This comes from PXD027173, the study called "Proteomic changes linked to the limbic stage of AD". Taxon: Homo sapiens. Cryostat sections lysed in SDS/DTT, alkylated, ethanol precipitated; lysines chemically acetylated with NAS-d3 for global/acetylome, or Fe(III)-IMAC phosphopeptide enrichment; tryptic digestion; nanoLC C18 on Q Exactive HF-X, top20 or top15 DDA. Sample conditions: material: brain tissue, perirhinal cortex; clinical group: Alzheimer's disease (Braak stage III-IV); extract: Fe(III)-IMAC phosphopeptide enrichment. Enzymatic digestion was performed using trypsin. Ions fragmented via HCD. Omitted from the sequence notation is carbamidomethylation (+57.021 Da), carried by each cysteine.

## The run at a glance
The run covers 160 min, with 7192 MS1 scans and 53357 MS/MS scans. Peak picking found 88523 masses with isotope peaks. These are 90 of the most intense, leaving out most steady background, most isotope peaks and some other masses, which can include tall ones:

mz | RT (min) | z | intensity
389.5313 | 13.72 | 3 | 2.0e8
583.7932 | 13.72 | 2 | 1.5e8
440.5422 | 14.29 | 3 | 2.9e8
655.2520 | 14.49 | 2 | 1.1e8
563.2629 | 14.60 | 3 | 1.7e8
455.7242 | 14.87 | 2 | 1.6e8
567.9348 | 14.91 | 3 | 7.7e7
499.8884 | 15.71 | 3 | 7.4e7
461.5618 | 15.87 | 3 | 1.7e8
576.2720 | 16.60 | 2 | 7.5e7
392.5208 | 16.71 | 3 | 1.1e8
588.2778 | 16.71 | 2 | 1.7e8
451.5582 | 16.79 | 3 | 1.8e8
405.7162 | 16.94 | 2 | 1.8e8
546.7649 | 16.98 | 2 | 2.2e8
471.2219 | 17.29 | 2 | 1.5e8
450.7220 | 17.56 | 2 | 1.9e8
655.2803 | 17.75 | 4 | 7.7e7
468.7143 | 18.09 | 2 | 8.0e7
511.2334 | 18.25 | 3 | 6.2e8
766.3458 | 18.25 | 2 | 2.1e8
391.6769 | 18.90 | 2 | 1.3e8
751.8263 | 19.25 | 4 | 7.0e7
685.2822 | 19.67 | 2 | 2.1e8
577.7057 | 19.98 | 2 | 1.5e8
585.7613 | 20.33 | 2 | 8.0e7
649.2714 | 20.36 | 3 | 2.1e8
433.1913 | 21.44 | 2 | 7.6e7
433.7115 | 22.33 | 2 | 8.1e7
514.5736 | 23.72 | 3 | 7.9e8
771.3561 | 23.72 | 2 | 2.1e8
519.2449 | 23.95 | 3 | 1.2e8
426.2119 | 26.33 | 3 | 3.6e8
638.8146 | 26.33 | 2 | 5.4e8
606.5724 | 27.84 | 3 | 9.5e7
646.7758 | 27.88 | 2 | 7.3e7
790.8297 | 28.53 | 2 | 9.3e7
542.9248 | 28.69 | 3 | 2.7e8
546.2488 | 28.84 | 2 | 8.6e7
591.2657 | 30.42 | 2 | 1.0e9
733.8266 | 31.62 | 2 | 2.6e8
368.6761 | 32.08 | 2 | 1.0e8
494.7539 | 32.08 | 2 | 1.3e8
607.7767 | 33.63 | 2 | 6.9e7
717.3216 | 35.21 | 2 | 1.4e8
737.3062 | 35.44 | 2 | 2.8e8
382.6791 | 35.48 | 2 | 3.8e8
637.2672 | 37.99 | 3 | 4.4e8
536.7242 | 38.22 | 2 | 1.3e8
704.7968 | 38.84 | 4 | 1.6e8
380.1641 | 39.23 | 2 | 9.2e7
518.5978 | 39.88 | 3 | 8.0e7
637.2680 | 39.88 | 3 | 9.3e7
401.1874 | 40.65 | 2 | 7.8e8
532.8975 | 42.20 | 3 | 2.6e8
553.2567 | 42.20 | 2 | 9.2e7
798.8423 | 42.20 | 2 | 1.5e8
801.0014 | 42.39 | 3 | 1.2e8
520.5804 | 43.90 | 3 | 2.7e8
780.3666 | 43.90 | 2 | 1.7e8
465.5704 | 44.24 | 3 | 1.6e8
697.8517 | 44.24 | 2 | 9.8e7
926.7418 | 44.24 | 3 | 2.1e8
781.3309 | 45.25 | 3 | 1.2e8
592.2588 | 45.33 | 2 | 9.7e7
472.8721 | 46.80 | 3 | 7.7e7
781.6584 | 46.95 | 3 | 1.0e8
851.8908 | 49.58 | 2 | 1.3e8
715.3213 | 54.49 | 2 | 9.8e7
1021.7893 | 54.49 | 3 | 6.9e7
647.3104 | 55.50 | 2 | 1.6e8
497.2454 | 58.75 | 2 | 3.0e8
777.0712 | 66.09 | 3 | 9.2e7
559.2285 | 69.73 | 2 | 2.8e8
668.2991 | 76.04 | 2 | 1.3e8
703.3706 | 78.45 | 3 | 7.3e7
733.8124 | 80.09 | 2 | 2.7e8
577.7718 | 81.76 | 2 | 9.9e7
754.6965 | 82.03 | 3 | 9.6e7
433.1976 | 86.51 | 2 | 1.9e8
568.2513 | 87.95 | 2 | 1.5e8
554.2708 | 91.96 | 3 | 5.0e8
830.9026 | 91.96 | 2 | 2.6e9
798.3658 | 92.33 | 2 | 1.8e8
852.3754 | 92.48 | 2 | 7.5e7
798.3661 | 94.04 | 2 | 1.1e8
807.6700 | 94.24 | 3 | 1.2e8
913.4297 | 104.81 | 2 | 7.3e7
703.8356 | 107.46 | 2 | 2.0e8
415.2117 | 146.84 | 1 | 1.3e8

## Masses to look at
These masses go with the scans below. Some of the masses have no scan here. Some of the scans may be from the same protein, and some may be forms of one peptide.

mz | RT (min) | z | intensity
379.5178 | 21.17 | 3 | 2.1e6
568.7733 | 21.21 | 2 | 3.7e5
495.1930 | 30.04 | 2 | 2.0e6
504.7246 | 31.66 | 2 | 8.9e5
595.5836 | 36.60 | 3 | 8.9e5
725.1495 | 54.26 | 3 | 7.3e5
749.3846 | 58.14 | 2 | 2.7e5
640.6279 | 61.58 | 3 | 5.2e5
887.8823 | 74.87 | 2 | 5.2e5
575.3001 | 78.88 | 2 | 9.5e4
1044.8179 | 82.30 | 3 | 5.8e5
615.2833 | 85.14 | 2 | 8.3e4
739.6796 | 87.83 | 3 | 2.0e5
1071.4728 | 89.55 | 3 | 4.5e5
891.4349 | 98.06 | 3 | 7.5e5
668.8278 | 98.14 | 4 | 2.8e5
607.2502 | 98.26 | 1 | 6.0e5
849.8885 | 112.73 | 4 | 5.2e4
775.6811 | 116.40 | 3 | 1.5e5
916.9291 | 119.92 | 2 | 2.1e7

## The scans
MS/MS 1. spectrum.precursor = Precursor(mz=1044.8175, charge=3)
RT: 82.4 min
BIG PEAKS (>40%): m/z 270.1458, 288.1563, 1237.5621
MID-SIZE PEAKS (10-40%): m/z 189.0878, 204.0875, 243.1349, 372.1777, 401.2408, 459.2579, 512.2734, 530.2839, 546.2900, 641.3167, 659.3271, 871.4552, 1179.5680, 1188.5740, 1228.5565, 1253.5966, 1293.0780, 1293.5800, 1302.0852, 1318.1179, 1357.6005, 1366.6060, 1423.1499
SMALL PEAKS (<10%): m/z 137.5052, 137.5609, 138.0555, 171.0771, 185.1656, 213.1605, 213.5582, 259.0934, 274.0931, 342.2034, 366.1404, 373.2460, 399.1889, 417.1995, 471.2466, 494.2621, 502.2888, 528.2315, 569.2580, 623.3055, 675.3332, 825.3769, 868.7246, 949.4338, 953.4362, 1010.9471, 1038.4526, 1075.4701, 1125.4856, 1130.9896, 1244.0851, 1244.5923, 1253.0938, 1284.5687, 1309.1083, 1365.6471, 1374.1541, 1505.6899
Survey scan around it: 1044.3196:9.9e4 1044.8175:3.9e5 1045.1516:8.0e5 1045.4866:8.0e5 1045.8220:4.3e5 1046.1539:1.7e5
Peak annotations:
- y22²⁺, 1237.56
- b3-H2O, 270.15
- b3, 288.16
- y23-NH3²⁺, 1293.58
- y5, 546.29
- y22-H3PO4²⁺, 1188.57
- y8, 871.46
- y4, 459.26
- b5, 530.28
- b4, 401.24
- y24²⁺, 1366.61
- y23-H2O²⁺, 1293.08
- internal LEE, 372.18
- y23²⁺, 1302.09
- internal LE, 243.13
- y25²⁺, 1423.15
- b5-H2O, 512.27
- b6, 659.33
- y23-H3PO4²⁺ isotope, 1253.60
- b2, 189.09
- b6-H2O, 641.32
- y22-H2O²⁺, 1228.56
- y20-NH3²⁺, 1130.99
- y6, 675.33
- internal VL, 213.16
- y10, 1125.49
- b2-H2O, 171.08
- a4, 373.25
- internal VLE, 342.20
- a5, 502.29
- internal EE, 259.09
- internal VL-CO, 185.17
- y19²⁺, 1075.47
- internal VLEE, 471.25
- y23-H3PO4²⁺, 1253.09
- y17²⁺, 953.44
- y18²⁺, 1010.95
- y25-H3PO4²⁺, 1374.15
- internal PVQED, 569.26
- y9, 1038.45
Matches:
#1 STVLEEPVQEDATQETHISS(ph)PVESPSQK (confidence 0.95)
Protein: Ankyrin repeat and sterile alpha motif domain-containing protein 1B (ANKS1B, Q7Z6G8)

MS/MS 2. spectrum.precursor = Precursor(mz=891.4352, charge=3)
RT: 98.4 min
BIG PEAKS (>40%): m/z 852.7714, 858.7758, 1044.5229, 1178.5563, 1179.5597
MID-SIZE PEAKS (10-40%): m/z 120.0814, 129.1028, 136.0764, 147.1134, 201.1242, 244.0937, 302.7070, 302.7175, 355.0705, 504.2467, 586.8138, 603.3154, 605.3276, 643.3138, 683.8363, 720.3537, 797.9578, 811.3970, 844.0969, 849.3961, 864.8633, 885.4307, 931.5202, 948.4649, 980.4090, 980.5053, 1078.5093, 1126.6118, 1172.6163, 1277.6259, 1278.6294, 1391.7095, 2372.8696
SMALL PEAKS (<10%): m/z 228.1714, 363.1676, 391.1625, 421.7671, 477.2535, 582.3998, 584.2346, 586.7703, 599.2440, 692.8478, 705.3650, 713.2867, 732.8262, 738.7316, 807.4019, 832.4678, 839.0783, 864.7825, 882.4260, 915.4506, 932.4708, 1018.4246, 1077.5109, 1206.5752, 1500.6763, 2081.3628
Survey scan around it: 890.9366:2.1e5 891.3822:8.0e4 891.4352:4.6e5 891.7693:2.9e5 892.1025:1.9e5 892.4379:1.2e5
Peak annotations:
- p-H3PO4³⁺, 858.78
- y9, 1044.52
- y1-H2O, 129.10
- y14²⁺, 797.96
- y10²⁺, 586.81
- p-H2O³⁺, 885.43
- y10, 1172.62
- y17²⁺, 980.51
- y1, 147.11
- y17-H3PO4²⁺, 931.52
- b10-H3PO4, 980.41
- b7, 713.29
- y15-H3PO4²⁺, 832.47
- b22²⁺, 1206.58
- b14, 1500.68
- b18-H3PO4²⁺, 915.45
- b6, 599.24
Matches:
#1 TGSDHTNPTS(ph)PLLVKPSDLLEENK (confidence 0.90)
Protein: RalBP1-associated Eps domain-containing protein 1 (REPS1, Q96D71)

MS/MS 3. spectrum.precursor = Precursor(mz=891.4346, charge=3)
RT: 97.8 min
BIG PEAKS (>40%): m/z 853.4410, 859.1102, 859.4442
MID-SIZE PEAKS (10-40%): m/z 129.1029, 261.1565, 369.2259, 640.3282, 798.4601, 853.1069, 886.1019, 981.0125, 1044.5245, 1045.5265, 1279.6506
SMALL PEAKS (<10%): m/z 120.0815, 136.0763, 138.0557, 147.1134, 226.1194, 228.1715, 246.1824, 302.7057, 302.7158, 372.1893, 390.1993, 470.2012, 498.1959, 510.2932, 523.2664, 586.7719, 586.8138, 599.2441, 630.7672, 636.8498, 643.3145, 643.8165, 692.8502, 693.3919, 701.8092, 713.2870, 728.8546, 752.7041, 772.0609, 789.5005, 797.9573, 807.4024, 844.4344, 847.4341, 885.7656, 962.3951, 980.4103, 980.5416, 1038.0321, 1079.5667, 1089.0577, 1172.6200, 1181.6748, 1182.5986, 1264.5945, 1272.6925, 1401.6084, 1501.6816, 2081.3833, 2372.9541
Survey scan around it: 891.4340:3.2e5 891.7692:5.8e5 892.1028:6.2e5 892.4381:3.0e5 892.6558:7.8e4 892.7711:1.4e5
Same precursor as scan 2. Shared peaks include that scan's b6, b7, y1, y9, y10, y10²⁺ and y14²⁺.
Peak annotations:
- y9 isotope, 1045.53
- y9, 1044.52
- y1-H2O, 129.10
- p-NH3³⁺ isotope, 886.10
- y2, 261.16
- b10-H3PO4, 980.41
- b7, 713.29
- y10²⁺, 586.81
- p-NH3³⁺, 885.77
- y10, 1172.62
- y1, 147.11
- y14²⁺, 797.96
- b13, 1401.61
- b5, 498.20
- b6, 599.24
- a5, 470.20
- y3, 390.20
- y3-H2O, 372.19
Matches:
#1 TGSDHTNPTS(ph)PLLVKPSDLLEENK (confidence 0.80)
#2 TGSDHTNPT(ph)SPLLVKPSDLLEENK (confidence 0.10)
Protein: RalBP1-associated Eps domain-containing protein 1 (REPS1, Q96D71)

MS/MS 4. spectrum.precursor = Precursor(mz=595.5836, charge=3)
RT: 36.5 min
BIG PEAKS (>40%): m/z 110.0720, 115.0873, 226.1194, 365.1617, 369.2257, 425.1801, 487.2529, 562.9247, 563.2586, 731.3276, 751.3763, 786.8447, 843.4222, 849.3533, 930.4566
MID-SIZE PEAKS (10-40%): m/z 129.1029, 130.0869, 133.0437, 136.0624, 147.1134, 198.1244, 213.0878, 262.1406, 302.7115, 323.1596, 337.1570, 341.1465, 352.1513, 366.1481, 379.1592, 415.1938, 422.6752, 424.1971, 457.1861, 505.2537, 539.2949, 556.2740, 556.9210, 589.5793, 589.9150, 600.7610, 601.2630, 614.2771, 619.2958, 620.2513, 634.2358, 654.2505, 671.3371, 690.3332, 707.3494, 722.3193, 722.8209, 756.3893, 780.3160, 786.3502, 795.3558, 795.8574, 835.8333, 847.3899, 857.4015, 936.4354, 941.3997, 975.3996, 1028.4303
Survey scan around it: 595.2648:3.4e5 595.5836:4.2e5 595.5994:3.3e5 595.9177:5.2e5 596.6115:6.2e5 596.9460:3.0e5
Peak annotations:
- b2, 226.12
- y4, 487.25
- p-H3PO4³⁺ isotope, 563.26
- imm H, 110.07
- y13-H3PO4²⁺, 731.33
- p-H3PO4³⁺, 562.92
- y8-H3PO4, 843.42
- y9-H3PO4, 930.46
- y1-H2O, 129.10
- y2, 262.14
- a2, 198.12
- b7²⁺, 422.68
- y1, 147.11
- b6²⁺, 379.16
- y1-NH3, 130.09
- p-H2O³⁺ isotope, 589.92
- y5-H3PO4, 556.27
- b11-H3PO4²⁺ isotope, 601.26
- y13²⁺, 780.32
- y14-H3PO4²⁺ isotope, 795.86
- y11-H3PO4²⁺, 614.28
- p-H2O³⁺, 589.58
- y14-NH3²⁺, 835.83
- imm C(cam), 133.04
- y9, 1028.43
- b5, 620.25
- y5, 654.25
- b11-H3PO4²⁺, 600.76
- y14-H3PO4²⁺, 795.36
- internal PQD, 341.15
- y7-H3PO4, 756.39
- b8-H2O²⁺, 457.19
- y8, 941.40
Matches:
#1 PQSFCHSSSIS(ph)PQDK (confidence 0.98)
Protein: Arf-GAP with SH3 domain, ANK repeat and PH domain-containing protein 1 (ASAP1, Q9ULH1)

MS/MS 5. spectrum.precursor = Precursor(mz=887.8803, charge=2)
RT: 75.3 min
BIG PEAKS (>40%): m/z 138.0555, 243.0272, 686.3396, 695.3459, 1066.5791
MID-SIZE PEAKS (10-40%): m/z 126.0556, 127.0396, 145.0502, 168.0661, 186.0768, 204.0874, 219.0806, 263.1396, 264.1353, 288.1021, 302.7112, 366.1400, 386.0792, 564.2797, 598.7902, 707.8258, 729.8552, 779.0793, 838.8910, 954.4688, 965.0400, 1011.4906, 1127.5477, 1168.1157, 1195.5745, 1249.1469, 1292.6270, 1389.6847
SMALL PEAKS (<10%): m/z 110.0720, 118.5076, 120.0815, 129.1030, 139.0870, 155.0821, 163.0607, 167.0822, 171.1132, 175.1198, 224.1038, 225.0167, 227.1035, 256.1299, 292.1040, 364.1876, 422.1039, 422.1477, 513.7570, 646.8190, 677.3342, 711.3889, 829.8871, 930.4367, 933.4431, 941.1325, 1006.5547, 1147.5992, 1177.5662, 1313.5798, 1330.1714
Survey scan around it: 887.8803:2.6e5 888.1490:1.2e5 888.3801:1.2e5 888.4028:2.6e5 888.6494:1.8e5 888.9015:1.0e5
Peak annotations: nothing assigned
Matches: no confident match

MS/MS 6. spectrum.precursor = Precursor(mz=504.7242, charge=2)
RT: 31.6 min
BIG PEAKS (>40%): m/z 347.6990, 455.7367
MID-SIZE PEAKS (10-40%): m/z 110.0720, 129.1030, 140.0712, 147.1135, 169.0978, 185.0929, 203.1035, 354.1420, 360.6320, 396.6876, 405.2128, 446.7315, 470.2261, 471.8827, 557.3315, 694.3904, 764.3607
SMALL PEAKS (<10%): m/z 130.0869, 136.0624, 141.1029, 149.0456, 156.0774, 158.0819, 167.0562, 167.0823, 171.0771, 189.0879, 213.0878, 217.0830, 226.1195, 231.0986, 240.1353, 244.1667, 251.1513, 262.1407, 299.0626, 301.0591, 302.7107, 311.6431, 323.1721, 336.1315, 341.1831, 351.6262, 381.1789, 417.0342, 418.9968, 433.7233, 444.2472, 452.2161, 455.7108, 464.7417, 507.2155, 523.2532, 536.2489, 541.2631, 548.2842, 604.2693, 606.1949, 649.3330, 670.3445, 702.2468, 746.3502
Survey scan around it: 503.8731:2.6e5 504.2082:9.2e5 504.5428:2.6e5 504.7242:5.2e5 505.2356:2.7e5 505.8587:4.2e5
Peak annotations:
- p-H3PO4²⁺, 455.74
- y6-H3PO4²⁺, 347.70
- y1-H2O, 129.10
- y1, 147.11
- y5-H3PO4, 557.33
- y7-H3PO4²⁺, 405.21
- y6²⁺, 396.69
- b7-H3PO4, 764.36
- b3, 354.14
- y6-H3PO4, 694.39
- imm H, 110.07
- y1-NH3, 130.09
- y4-H3PO4, 444.25
- y2, 262.14
- b2, 217.08
- a2, 189.09
- internal HL, 251.15
- b3-H2O, 336.13
- b6-H3PO4, 649.33
- b5-H3PO4, 536.25
Matches:
#1 TDHLS(ph)LDK (confidence 0.99)
Protein: Arf-GAP with SH3 domain, ANK repeat and PH domain-containing protein 1 (ASAP1, Q9ULH1)

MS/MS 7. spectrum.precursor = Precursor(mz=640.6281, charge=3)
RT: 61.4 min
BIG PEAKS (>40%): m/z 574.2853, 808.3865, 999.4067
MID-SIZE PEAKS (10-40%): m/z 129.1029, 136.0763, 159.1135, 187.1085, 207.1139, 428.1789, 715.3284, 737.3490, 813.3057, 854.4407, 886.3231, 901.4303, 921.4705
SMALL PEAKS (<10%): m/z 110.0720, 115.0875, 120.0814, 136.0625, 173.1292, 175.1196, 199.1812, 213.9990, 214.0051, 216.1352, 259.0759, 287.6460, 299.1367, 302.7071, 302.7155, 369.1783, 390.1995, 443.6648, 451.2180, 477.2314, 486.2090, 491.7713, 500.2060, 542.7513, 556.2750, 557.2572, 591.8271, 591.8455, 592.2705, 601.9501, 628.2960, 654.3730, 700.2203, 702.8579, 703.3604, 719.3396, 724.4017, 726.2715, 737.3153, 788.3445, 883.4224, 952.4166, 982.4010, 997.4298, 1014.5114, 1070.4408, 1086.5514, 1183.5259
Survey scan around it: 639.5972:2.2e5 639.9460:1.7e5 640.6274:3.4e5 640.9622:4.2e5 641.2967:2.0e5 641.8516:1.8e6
Peak annotations:
- y5, 574.29
- y7, 808.39
- b9, 999.41
- y6, 737.35
- imm Y, 136.08
- b8, 886.32
- y1-H2O, 129.10
- b9-H3PO4, 901.43
- a2, 159.11
- y8, 921.47
- b2, 187.11
- internal PSNE, 428.18
- y5²⁺, 287.65
- y3, 390.20
- b8-H3PO4, 788.34
- y6²⁺, 369.18
- b9²⁺, 500.21
- internal SK, 216.14
- y4, 477.23
- y5-H2O, 556.28
- y5-NH3, 557.26
- b11, 1183.53
- b11²⁺, 592.27
- y6-H2O, 719.34
- b8²⁺, 443.66
- b9-H3PO4²⁺, 451.22
- internal PSN, 299.14
- b10-H3PO4, 1014.51
Matches:
#1 SVSKS(ph)DSDLIAYPSNEK (confidence 0.35)
#2 SVS(ph)KSDSDLIAYPSNEK (confidence 0.30)
#3 SVSKSDS(ph)DLIAYPSNEK (confidence 0.30)
Protein: Ankyrin repeat and sterile alpha motif domain-containing protein 1B (ANKS1B, Q7Z6G8)

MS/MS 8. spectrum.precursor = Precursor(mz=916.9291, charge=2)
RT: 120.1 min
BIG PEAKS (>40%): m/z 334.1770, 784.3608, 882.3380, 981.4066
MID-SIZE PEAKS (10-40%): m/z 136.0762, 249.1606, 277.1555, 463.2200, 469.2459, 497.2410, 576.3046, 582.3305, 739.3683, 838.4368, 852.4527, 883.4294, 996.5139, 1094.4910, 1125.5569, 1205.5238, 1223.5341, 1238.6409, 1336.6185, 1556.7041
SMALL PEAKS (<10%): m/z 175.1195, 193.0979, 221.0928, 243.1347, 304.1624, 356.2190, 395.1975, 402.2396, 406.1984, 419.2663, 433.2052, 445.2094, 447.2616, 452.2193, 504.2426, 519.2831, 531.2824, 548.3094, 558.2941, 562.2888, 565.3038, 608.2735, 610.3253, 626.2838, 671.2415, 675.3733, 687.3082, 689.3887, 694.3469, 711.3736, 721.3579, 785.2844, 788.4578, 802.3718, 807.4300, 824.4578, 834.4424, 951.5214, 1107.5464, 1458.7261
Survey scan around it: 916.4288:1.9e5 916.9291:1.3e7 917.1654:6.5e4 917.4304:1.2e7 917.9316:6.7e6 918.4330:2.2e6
Peak annotations:
- b3, 334.18
- a2, 249.16
- b2, 277.16
- imm Y, 136.08
- y7-NH3, 852.45
- y10-NH3, 1223.53
- y13, 1556.70
- y13-H3PO4, 1458.73
- y1, 175.12
Matches:
#1 IYGVCGS(ph)FSSFFIIR (confidence 0.20)
#2 IYGVCGSFS(ph)SFFIIR (confidence 0.15)
#3 IYGVCGSFSS(ph)FFIIR (confidence 0.10)
#4 another sequence or form (confidence 0.55)
Protein: Homeobox protein NOBOX (NOBOX, O60393), if the peptide is right

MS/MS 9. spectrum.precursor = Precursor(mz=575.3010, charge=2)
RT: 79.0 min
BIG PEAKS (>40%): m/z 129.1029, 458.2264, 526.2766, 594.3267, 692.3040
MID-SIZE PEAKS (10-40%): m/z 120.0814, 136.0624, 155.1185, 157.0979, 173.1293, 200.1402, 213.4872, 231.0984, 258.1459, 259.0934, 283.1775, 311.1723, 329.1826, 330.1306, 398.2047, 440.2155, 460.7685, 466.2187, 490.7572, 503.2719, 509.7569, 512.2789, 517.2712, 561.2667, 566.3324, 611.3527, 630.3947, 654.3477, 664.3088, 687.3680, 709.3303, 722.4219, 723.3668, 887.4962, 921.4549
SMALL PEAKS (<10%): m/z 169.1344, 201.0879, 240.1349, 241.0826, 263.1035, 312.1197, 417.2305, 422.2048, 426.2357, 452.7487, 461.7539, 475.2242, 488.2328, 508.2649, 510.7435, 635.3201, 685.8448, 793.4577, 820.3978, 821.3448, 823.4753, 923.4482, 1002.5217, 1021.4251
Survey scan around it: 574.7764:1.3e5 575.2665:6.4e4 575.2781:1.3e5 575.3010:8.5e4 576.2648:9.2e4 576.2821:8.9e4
Peak annotations:
- imm F, 120.08
- y8, 887.50
- y5, 630.39
- b2, 263.10
- y9, 1002.52
Matches:
#1 FDAGELITQR (confidence 0.90)
Protein: Prohibitin 1 (PHB1, P35232)

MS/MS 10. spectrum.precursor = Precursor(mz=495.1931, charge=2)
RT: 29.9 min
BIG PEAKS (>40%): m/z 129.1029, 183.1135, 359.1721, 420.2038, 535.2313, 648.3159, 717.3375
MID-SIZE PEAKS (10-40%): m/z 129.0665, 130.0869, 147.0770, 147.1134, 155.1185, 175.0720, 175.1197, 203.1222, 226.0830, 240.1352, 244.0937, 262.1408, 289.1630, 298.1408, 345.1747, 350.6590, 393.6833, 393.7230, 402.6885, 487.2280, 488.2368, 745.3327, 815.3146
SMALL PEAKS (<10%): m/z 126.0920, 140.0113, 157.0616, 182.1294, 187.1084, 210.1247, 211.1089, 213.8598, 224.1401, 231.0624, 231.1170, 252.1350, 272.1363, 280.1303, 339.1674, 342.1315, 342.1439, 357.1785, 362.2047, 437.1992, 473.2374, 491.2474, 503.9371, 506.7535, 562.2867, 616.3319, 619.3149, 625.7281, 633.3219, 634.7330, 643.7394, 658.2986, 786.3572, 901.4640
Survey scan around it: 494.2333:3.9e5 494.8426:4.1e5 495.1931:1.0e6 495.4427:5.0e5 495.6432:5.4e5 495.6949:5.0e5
Peak annotations:
- y4, 535.23
- y6-H3PO4, 717.34
- y6-H3PO4²⁺, 359.17
- y5, 648.32
- y3, 420.20
- a2, 147.08
- y7-H3PO4²⁺, 402.69
- b2, 175.07
- y2, 289.16
- b3-H3PO4, 244.09
- y6, 815.31
- y1, 175.12
- b2-H2O, 157.06
- b4-H3PO4, 357.18
- y2-NH3, 272.14
Matches:
#1 SSS(ph)LDMNR (confidence 0.99)
Protein: RalBP1-associated Eps domain-containing protein 1 (REPS1, Q96D71)

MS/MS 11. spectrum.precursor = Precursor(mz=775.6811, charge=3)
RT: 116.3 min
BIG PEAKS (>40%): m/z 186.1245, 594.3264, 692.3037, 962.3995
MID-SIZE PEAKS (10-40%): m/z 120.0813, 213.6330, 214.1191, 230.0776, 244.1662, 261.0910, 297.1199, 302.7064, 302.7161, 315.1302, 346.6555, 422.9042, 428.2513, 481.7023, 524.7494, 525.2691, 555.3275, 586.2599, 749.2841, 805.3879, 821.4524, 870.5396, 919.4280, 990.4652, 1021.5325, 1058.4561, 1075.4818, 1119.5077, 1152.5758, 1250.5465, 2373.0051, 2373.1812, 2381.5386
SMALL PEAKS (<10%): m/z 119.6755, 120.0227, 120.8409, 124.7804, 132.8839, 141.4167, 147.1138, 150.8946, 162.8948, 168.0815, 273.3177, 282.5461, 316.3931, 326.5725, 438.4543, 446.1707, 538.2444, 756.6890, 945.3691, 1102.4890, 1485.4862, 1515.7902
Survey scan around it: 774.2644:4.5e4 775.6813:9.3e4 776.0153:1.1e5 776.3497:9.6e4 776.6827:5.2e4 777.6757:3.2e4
Peak annotations:
- y6, 692.30
- y6-H3PO4, 594.33
- b9, 962.40
- a2, 186.12
- internal ME, 261.09
- y4, 428.25
- y8, 919.43
- b10-NH3, 1058.46
- y9, 990.47
- y11, 1250.55
- b10, 1075.48
- b2, 214.12
- y2, 244.17
- y8-H3PO4, 821.45
- imm F, 120.08
- y7, 805.39
- y11-H3PO4, 1152.58
- internal EAN, 315.13
- internal EAN-H2O, 297.12
- y10, 1119.51
- internal ND, 230.08
- y10-H3PO4, 1021.53
- b6, 586.26
- y6²⁺, 346.66
- internal MEAN, 446.17
- b9-NH3, 945.37
- y10-NH3, 1102.49
- y1, 147.11
Matches:
#1 NVGNNSFNDIMEANLPS(ph)PSPK (confidence 0.95)
Protein: Arf-GAP with SH3 domain, ANK repeat and PH domain-containing protein 1 (ASAP1, Q9ULH1)

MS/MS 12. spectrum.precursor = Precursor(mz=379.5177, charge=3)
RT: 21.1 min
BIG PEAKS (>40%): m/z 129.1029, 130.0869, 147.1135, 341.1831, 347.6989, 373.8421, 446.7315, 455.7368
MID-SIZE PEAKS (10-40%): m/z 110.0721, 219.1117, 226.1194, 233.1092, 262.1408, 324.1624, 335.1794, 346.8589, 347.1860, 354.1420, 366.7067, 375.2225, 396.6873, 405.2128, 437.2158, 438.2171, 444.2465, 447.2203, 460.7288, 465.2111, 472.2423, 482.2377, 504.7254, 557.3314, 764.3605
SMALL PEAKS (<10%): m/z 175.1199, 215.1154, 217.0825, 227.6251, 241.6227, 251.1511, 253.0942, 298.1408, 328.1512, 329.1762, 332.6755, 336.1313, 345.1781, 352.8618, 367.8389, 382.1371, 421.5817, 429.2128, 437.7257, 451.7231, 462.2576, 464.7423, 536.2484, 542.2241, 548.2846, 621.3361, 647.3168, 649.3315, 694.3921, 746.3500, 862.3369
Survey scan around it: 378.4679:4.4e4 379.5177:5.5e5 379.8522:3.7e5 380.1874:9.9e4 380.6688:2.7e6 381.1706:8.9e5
Relative to scan 6, this peptide measures about 128.10 Da heavier. Shared peaks include scan 6's y1, y2 and y6²⁺. Shifted by that mass: scan 6's b2 to 345.18 (b3 here), b3 to 482.24 (b4 here).
Peak annotations:
- y8-H3PO4²⁺, 455.74
- y1-H2O, 129.10
- y1, 147.11
- y1-NH3, 130.09
- y6-H3PO4²⁺, 347.70
- p-NH3³⁺, 373.84
- b8-H3PO4²⁺, 446.73
- imm H, 110.07
- y4-H3PO4, 444.25
- y5-H3PO4, 557.33
- p-H3PO4³⁺, 346.86
- b4, 482.24
- y7-H3PO4²⁺, 405.21
- internal TDH, 354.14
- y2, 262.14
- b4-NH3, 465.21
- b4-NH3²⁺, 233.11
- y8²⁺, 504.73
- y6²⁺, 396.69
- y3, 375.22
- y6-H3PO4, 694.39
- internal TDH-H2O, 336.13
- b6-H3PO4²⁺, 332.68
- b4²⁺, 241.62
- internal HL, 251.15
- y4, 542.22
- internal DH, 253.09
- internal TD, 217.08
- b3, 345.18
Matches:
#1 KTDHLS(ph)LDK (confidence 0.99)
Protein: Arf-GAP with SH3 domain, ANK repeat and PH domain-containing protein 1 (ASAP1, Q9ULH1)

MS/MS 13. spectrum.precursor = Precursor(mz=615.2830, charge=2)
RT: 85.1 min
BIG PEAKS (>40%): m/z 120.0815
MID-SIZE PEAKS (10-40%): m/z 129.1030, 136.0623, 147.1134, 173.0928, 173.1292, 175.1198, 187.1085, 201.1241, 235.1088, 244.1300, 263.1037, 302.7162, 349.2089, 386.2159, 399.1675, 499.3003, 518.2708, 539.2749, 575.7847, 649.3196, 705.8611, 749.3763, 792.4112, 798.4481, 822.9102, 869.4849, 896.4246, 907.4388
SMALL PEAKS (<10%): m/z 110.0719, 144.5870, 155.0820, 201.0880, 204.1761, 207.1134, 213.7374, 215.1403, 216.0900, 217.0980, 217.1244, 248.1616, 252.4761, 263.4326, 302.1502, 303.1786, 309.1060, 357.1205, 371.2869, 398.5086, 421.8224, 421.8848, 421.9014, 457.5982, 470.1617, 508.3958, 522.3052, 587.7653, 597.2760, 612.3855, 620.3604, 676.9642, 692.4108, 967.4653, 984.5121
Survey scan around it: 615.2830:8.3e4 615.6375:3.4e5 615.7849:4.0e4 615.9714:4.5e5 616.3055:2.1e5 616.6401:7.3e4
Peak annotations:
- imm F, 120.08
- b2, 263.10
- a2, 235.11
- y8-H3PO4, 869.48
- y4-H3PO4, 499.30
- y1, 175.12
- y7-H3PO4, 798.45
- y3-H3PO4, 386.22
- y7, 896.42
- y9-H3PO4, 984.51
- y8, 967.47
- y2, 303.18
- y5-H3PO4, 612.39
- y4, 597.28
Matches:
#1 FDAGELIT(ph)QR (confidence 0.99)
Protein: Prohibitin 1 (PHB1, P35232)
Probably mixed in: EAFSLFDKDGDGTITTK (3+, m/z 615.64): y1 147.11, b2 201.09, y2 248.16, y3 349.21, y6 620.36, y8 792.41, y9 907.44

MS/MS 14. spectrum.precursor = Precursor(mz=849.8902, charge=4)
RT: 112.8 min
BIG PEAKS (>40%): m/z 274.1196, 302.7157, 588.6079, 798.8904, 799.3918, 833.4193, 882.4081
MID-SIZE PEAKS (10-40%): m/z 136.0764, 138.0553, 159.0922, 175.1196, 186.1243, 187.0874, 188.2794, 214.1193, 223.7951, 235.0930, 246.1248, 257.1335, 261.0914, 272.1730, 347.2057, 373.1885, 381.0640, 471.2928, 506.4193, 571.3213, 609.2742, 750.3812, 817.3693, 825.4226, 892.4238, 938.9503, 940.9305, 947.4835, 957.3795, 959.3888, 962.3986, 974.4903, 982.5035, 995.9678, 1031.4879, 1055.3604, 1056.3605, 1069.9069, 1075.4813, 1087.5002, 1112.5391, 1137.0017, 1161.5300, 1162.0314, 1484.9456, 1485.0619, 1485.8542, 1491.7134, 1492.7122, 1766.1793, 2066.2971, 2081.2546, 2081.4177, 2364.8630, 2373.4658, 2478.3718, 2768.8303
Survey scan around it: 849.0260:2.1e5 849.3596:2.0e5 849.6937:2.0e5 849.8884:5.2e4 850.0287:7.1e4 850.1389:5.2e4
Against scan 11, the neutral mass is about 1071.51 Da heavier. Recurring here: scan 11's b2, b9 and b10. Shifted by that mass, divided by the ion's charge: that scan's y6²⁺ to 882.41 (y16²⁺ here).
Peak annotations:
- y16-H3PO4²⁺, 833.42
- y16²⁺, 882.41
- y16³⁺, 588.61
- y14²⁺, 750.38
- y19²⁺, 1031.49
- y21²⁺ isotope, 1162.03
- b9, 962.40
- b10, 1075.48
- y18²⁺, 995.97
- y21-H3PO4²⁺, 1112.54
- y19-H3PO4²⁺, 982.50
- a2, 186.12
- y17²⁺, 938.95
- y8, 892.42
- y21²⁺, 1161.53
- y20-NH3²⁺, 1087.50
- y1, 175.12
- b2, 214.12
Matches:
#1 NVGNNSFNDIMEANLPS(ph)PSPKPTPSSDMTVR (confidence 0.85)
#2 another sequence or form (confidence 0.15)
Protein: Arf-GAP with SH3 domain, ANK repeat and PH domain-containing protein 1 (ASAP1, Q9ULH1)

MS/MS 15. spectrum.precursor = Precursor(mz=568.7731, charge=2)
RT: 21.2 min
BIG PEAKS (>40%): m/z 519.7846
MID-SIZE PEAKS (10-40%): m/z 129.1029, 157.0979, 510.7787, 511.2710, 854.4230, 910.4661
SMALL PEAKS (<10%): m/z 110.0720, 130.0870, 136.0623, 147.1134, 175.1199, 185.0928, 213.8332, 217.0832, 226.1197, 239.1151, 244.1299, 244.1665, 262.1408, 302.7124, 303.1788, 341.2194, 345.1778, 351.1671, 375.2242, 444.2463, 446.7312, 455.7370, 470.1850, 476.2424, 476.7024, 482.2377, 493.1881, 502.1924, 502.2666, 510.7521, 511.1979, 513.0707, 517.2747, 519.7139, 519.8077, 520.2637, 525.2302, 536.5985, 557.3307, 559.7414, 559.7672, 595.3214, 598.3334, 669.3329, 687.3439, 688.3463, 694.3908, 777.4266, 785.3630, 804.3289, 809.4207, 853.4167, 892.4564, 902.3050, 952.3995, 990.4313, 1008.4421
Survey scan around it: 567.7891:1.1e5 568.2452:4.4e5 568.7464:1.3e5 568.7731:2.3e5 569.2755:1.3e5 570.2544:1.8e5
Same neutral mass as scan 12, at another charge and at about the same time. Recurring here: that scan's b3, b4, y1, y2 and y3.
Peak annotations:
- p-H3PO4²⁺, 519.78
- y1-H2O, 129.10
- y8-H3PO4, 910.47
- y1, 147.11
- b8-H3PO4, 892.46
- y6-H3PO4, 694.39
- y1-NH3, 130.09
- y7-H3PO4, 809.42
- imm H, 110.07
- y2, 262.14
- p-H2O²⁺, 559.77
- y4-H3PO4, 444.25
- y5-H3PO4, 557.33
- b4, 482.24
- b3, 345.18
- b8, 990.43
- y8-H3PO4²⁺, 455.74
- internal TD, 217.08
- b8-H3PO4²⁺, 446.73
- y8, 1008.44
- y3, 375.22
- b5, 595.32
- y2-H2O, 244.13
- b7-H3PO4, 777.43
Matches:
#1 KTDHLS(ph)LDK (confidence 0.99)
Protein: Arf-GAP with SH3 domain, ANK repeat and PH domain-containing protein 1 (ASAP1, Q9ULH1)

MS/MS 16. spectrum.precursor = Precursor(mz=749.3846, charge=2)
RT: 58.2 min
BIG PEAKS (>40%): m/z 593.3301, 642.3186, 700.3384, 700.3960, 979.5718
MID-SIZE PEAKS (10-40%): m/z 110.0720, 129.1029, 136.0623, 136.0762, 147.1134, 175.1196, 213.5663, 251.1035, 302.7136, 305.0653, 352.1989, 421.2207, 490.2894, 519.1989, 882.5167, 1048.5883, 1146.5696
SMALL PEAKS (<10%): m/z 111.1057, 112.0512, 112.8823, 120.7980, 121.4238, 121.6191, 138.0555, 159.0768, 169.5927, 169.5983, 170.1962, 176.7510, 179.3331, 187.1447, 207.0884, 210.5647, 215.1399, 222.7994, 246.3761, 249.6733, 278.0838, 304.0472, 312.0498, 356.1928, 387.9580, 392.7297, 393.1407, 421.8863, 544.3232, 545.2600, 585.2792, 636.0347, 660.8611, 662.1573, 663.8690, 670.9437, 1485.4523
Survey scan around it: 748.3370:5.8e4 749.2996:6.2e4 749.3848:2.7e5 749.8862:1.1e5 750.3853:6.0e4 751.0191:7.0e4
Peak annotations:
- p-H3PO4²⁺, 700.40
- y8, 979.57
- y10-H3PO4²⁺, 593.33
- y10²⁺, 642.32
- b4-H3PO4, 421.22
- b3, 352.20
- imm H, 110.07
- y9-H3PO4, 1048.59
- y8²⁺, 490.29
- y9, 1146.57
- y7, 882.52
- y1, 175.12
- b4, 519.20
- internal HS(ph), 305.07
- y4, 544.32
- a2, 187.14
- b2, 215.14
Matches:
#1 TLHS(ph)PPLQLQQR (confidence 0.99)
Protein: Inositol hexakisphosphate and diphosphoinositol-pentakisphosphate kinase 1 (PPIP5K1, Q6PFW1)

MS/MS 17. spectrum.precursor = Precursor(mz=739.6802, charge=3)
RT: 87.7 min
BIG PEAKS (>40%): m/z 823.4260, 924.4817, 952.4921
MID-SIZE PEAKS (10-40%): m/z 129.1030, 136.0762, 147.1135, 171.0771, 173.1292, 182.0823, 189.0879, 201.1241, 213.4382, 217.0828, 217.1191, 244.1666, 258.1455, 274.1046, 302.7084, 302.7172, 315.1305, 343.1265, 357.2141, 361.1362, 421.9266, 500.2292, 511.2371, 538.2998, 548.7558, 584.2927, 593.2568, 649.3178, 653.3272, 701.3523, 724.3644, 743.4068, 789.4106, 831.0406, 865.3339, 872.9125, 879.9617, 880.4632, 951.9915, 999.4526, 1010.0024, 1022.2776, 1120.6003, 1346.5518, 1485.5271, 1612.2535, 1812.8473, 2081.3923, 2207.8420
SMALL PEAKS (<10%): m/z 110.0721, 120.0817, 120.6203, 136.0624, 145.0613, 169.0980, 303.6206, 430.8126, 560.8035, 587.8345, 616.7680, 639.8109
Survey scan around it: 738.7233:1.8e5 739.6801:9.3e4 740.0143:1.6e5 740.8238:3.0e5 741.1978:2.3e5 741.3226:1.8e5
Peak annotations:
- y8, 924.48
- y7, 823.43
- y16-H3PO4²⁺ isotope, 880.46
- y6, 724.36
- internal SI, 201.12
- y5, 653.33
- b2, 217.08
- y4, 538.30
- y16-H3PO4²⁺, 879.96
- b17-H3PO4²⁺, 872.91
- b4, 361.14
- b3, 274.10
- internal SI-CO, 173.13
- y18-H3PO4²⁺, 951.99
- a2, 189.09
- imm Y, 136.08
- b10-H3PO4, 999.45
- b4-H2O, 343.13
- b11-H3PO4²⁺, 548.76
- b10-H3PO4²⁺, 500.23
- internal GSI, 258.15
- y10, 1120.60
- y10²⁺, 560.80
- internal GS, 145.06
Matches:
#1 TDGSIS(ph)GDRQPVTVADYISR (confidence 0.98)
Protein: RNA-binding protein FXR2 (FXR2, P51116)

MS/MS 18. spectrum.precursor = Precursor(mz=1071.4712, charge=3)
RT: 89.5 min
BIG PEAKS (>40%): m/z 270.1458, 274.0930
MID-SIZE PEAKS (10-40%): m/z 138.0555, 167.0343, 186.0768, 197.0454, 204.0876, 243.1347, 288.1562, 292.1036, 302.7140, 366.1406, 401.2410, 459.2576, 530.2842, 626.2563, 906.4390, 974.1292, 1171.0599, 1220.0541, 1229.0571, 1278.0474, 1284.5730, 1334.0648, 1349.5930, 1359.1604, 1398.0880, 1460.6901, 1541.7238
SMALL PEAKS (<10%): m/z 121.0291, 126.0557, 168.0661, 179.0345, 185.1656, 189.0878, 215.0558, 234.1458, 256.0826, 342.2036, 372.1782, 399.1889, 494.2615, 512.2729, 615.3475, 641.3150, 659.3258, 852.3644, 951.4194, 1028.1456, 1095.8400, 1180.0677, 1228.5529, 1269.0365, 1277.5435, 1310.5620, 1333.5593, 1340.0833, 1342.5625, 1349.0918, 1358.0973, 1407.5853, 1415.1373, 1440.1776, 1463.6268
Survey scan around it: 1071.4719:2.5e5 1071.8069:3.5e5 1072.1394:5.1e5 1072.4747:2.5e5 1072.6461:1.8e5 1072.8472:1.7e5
Against scan 1, the neutral mass is about 79.96 Da heavier. The peaks in common include that scan's b2, b3, b4, b5, b6 and y4. Shifted by that mass, divided by the ion's charge: scan 1's y5 to 626.26, y8 to 951.42, y22²⁺ to 1277.54.
Peak annotations:
- b3-H2O, 270.15
- b3, 288.16
- y4, 459.26
- y23-NH3²⁺ isotope, 1334.06
- b4, 401.24
- b5, 530.28
- y5, 626.26
- y8, 951.42
- internal LEE, 372.18
- b5-H2O, 512.27
- y23-NH3²⁺, 1333.56
- y22-H3PO4²⁺, 1228.55
- b6, 659.33
- y22²⁺, 1277.54
- internal VLE, 342.20
- b6-H2O, 641.32
- b2, 189.09
- y22-NH3²⁺, 1269.04
Matches:
#1 STVLEEPVQEDATQETHISS(ph)PVES(ph)PSQK (confidence 0.60)
#2 STVLEEPVQEDATQETHIS(ph)SPVES(ph)PSQK (confidence 0.25)
#3 another sequence or form (confidence 0.15)
Protein: Ankyrin repeat and sterile alpha motif domain-containing protein 1B (ANKS1B, Q7Z6G8)

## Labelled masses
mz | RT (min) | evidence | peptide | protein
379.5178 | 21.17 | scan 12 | KTDHLS(ph)LDK | ASAP1
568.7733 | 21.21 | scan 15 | KTDHLS(ph)LDK | ASAP1
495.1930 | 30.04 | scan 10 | SSS(ph)LDMNR | REPS1
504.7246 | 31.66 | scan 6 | TDHLS(ph)LDK | ASAP1
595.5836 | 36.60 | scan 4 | PQSFCHSSSIS(ph)PQDK | ASAP1
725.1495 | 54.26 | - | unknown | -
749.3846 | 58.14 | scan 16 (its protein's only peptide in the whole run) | TLHS(ph)PPLQLQQR | PPIP5K1 (rests on one peptide)
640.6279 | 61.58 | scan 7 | SVSKS(ph)DSDLIAYPSNEK (site uncertain) | ANKS1B
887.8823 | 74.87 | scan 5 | unknown | -
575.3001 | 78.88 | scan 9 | FDAGELITQR | PHB1
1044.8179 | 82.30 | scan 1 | STVLEEPVQEDATQETHISS(ph)PVESPSQK | ANKS1B
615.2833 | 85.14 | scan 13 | FDAGELIT(ph)QR | PHB1
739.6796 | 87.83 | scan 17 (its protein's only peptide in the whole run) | TDGSIS(ph)GDRQPVTVADYISR | FXR2 (rests on one peptide)
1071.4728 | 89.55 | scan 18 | STVLEEPVQEDATQETHISS(ph)PVES(ph)PSQK (site uncertain) | ANKS1B
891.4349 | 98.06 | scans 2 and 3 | TGSDHTNPTS(ph)PLLVKPSDLLEENK | REPS1
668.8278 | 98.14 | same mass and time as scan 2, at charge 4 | TGSDHTNPTS(ph)PLLVKPSDLLEENK | REPS1
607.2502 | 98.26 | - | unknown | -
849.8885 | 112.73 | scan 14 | NVGNNSFNDIMEANLPS(ph)PSPKPTPSSDMTVR | ASAP1
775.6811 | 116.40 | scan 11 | NVGNNSFNDIMEANLPS(ph)PSPK | ASAP1
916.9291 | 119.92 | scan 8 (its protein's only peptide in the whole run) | IYGVCGS(ph)FSSFFIIR (only a guess) | NOBOX, if the peptide is right (rests on one peptide)

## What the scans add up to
- Scans 1, 7 and 18: 2 peptides of Ankyrin repeat and sterile alpha motif domain-containing protein 1B (ANKS1B, Q7Z6G8). These scans cover residues 291-318 and 734-750 of its 1248 residues.
- Scans 2, 3 and 10: 2 peptides of RalBP1-associated Eps domain-containing protein 1 (REPS1, Q96D71). These scans cover residues 473-496 and 560-567 of its 796 residues.
- Scans 4, 6, 11, 12, 14 and 15: 5 peptides of Arf-GAP with SH3 domain, ANK repeat and PH domain-containing protein 1 (ASAP1, Q9ULH1). These scans cover residues 509-539, 736-750 and 905-913 of its 1129 residues.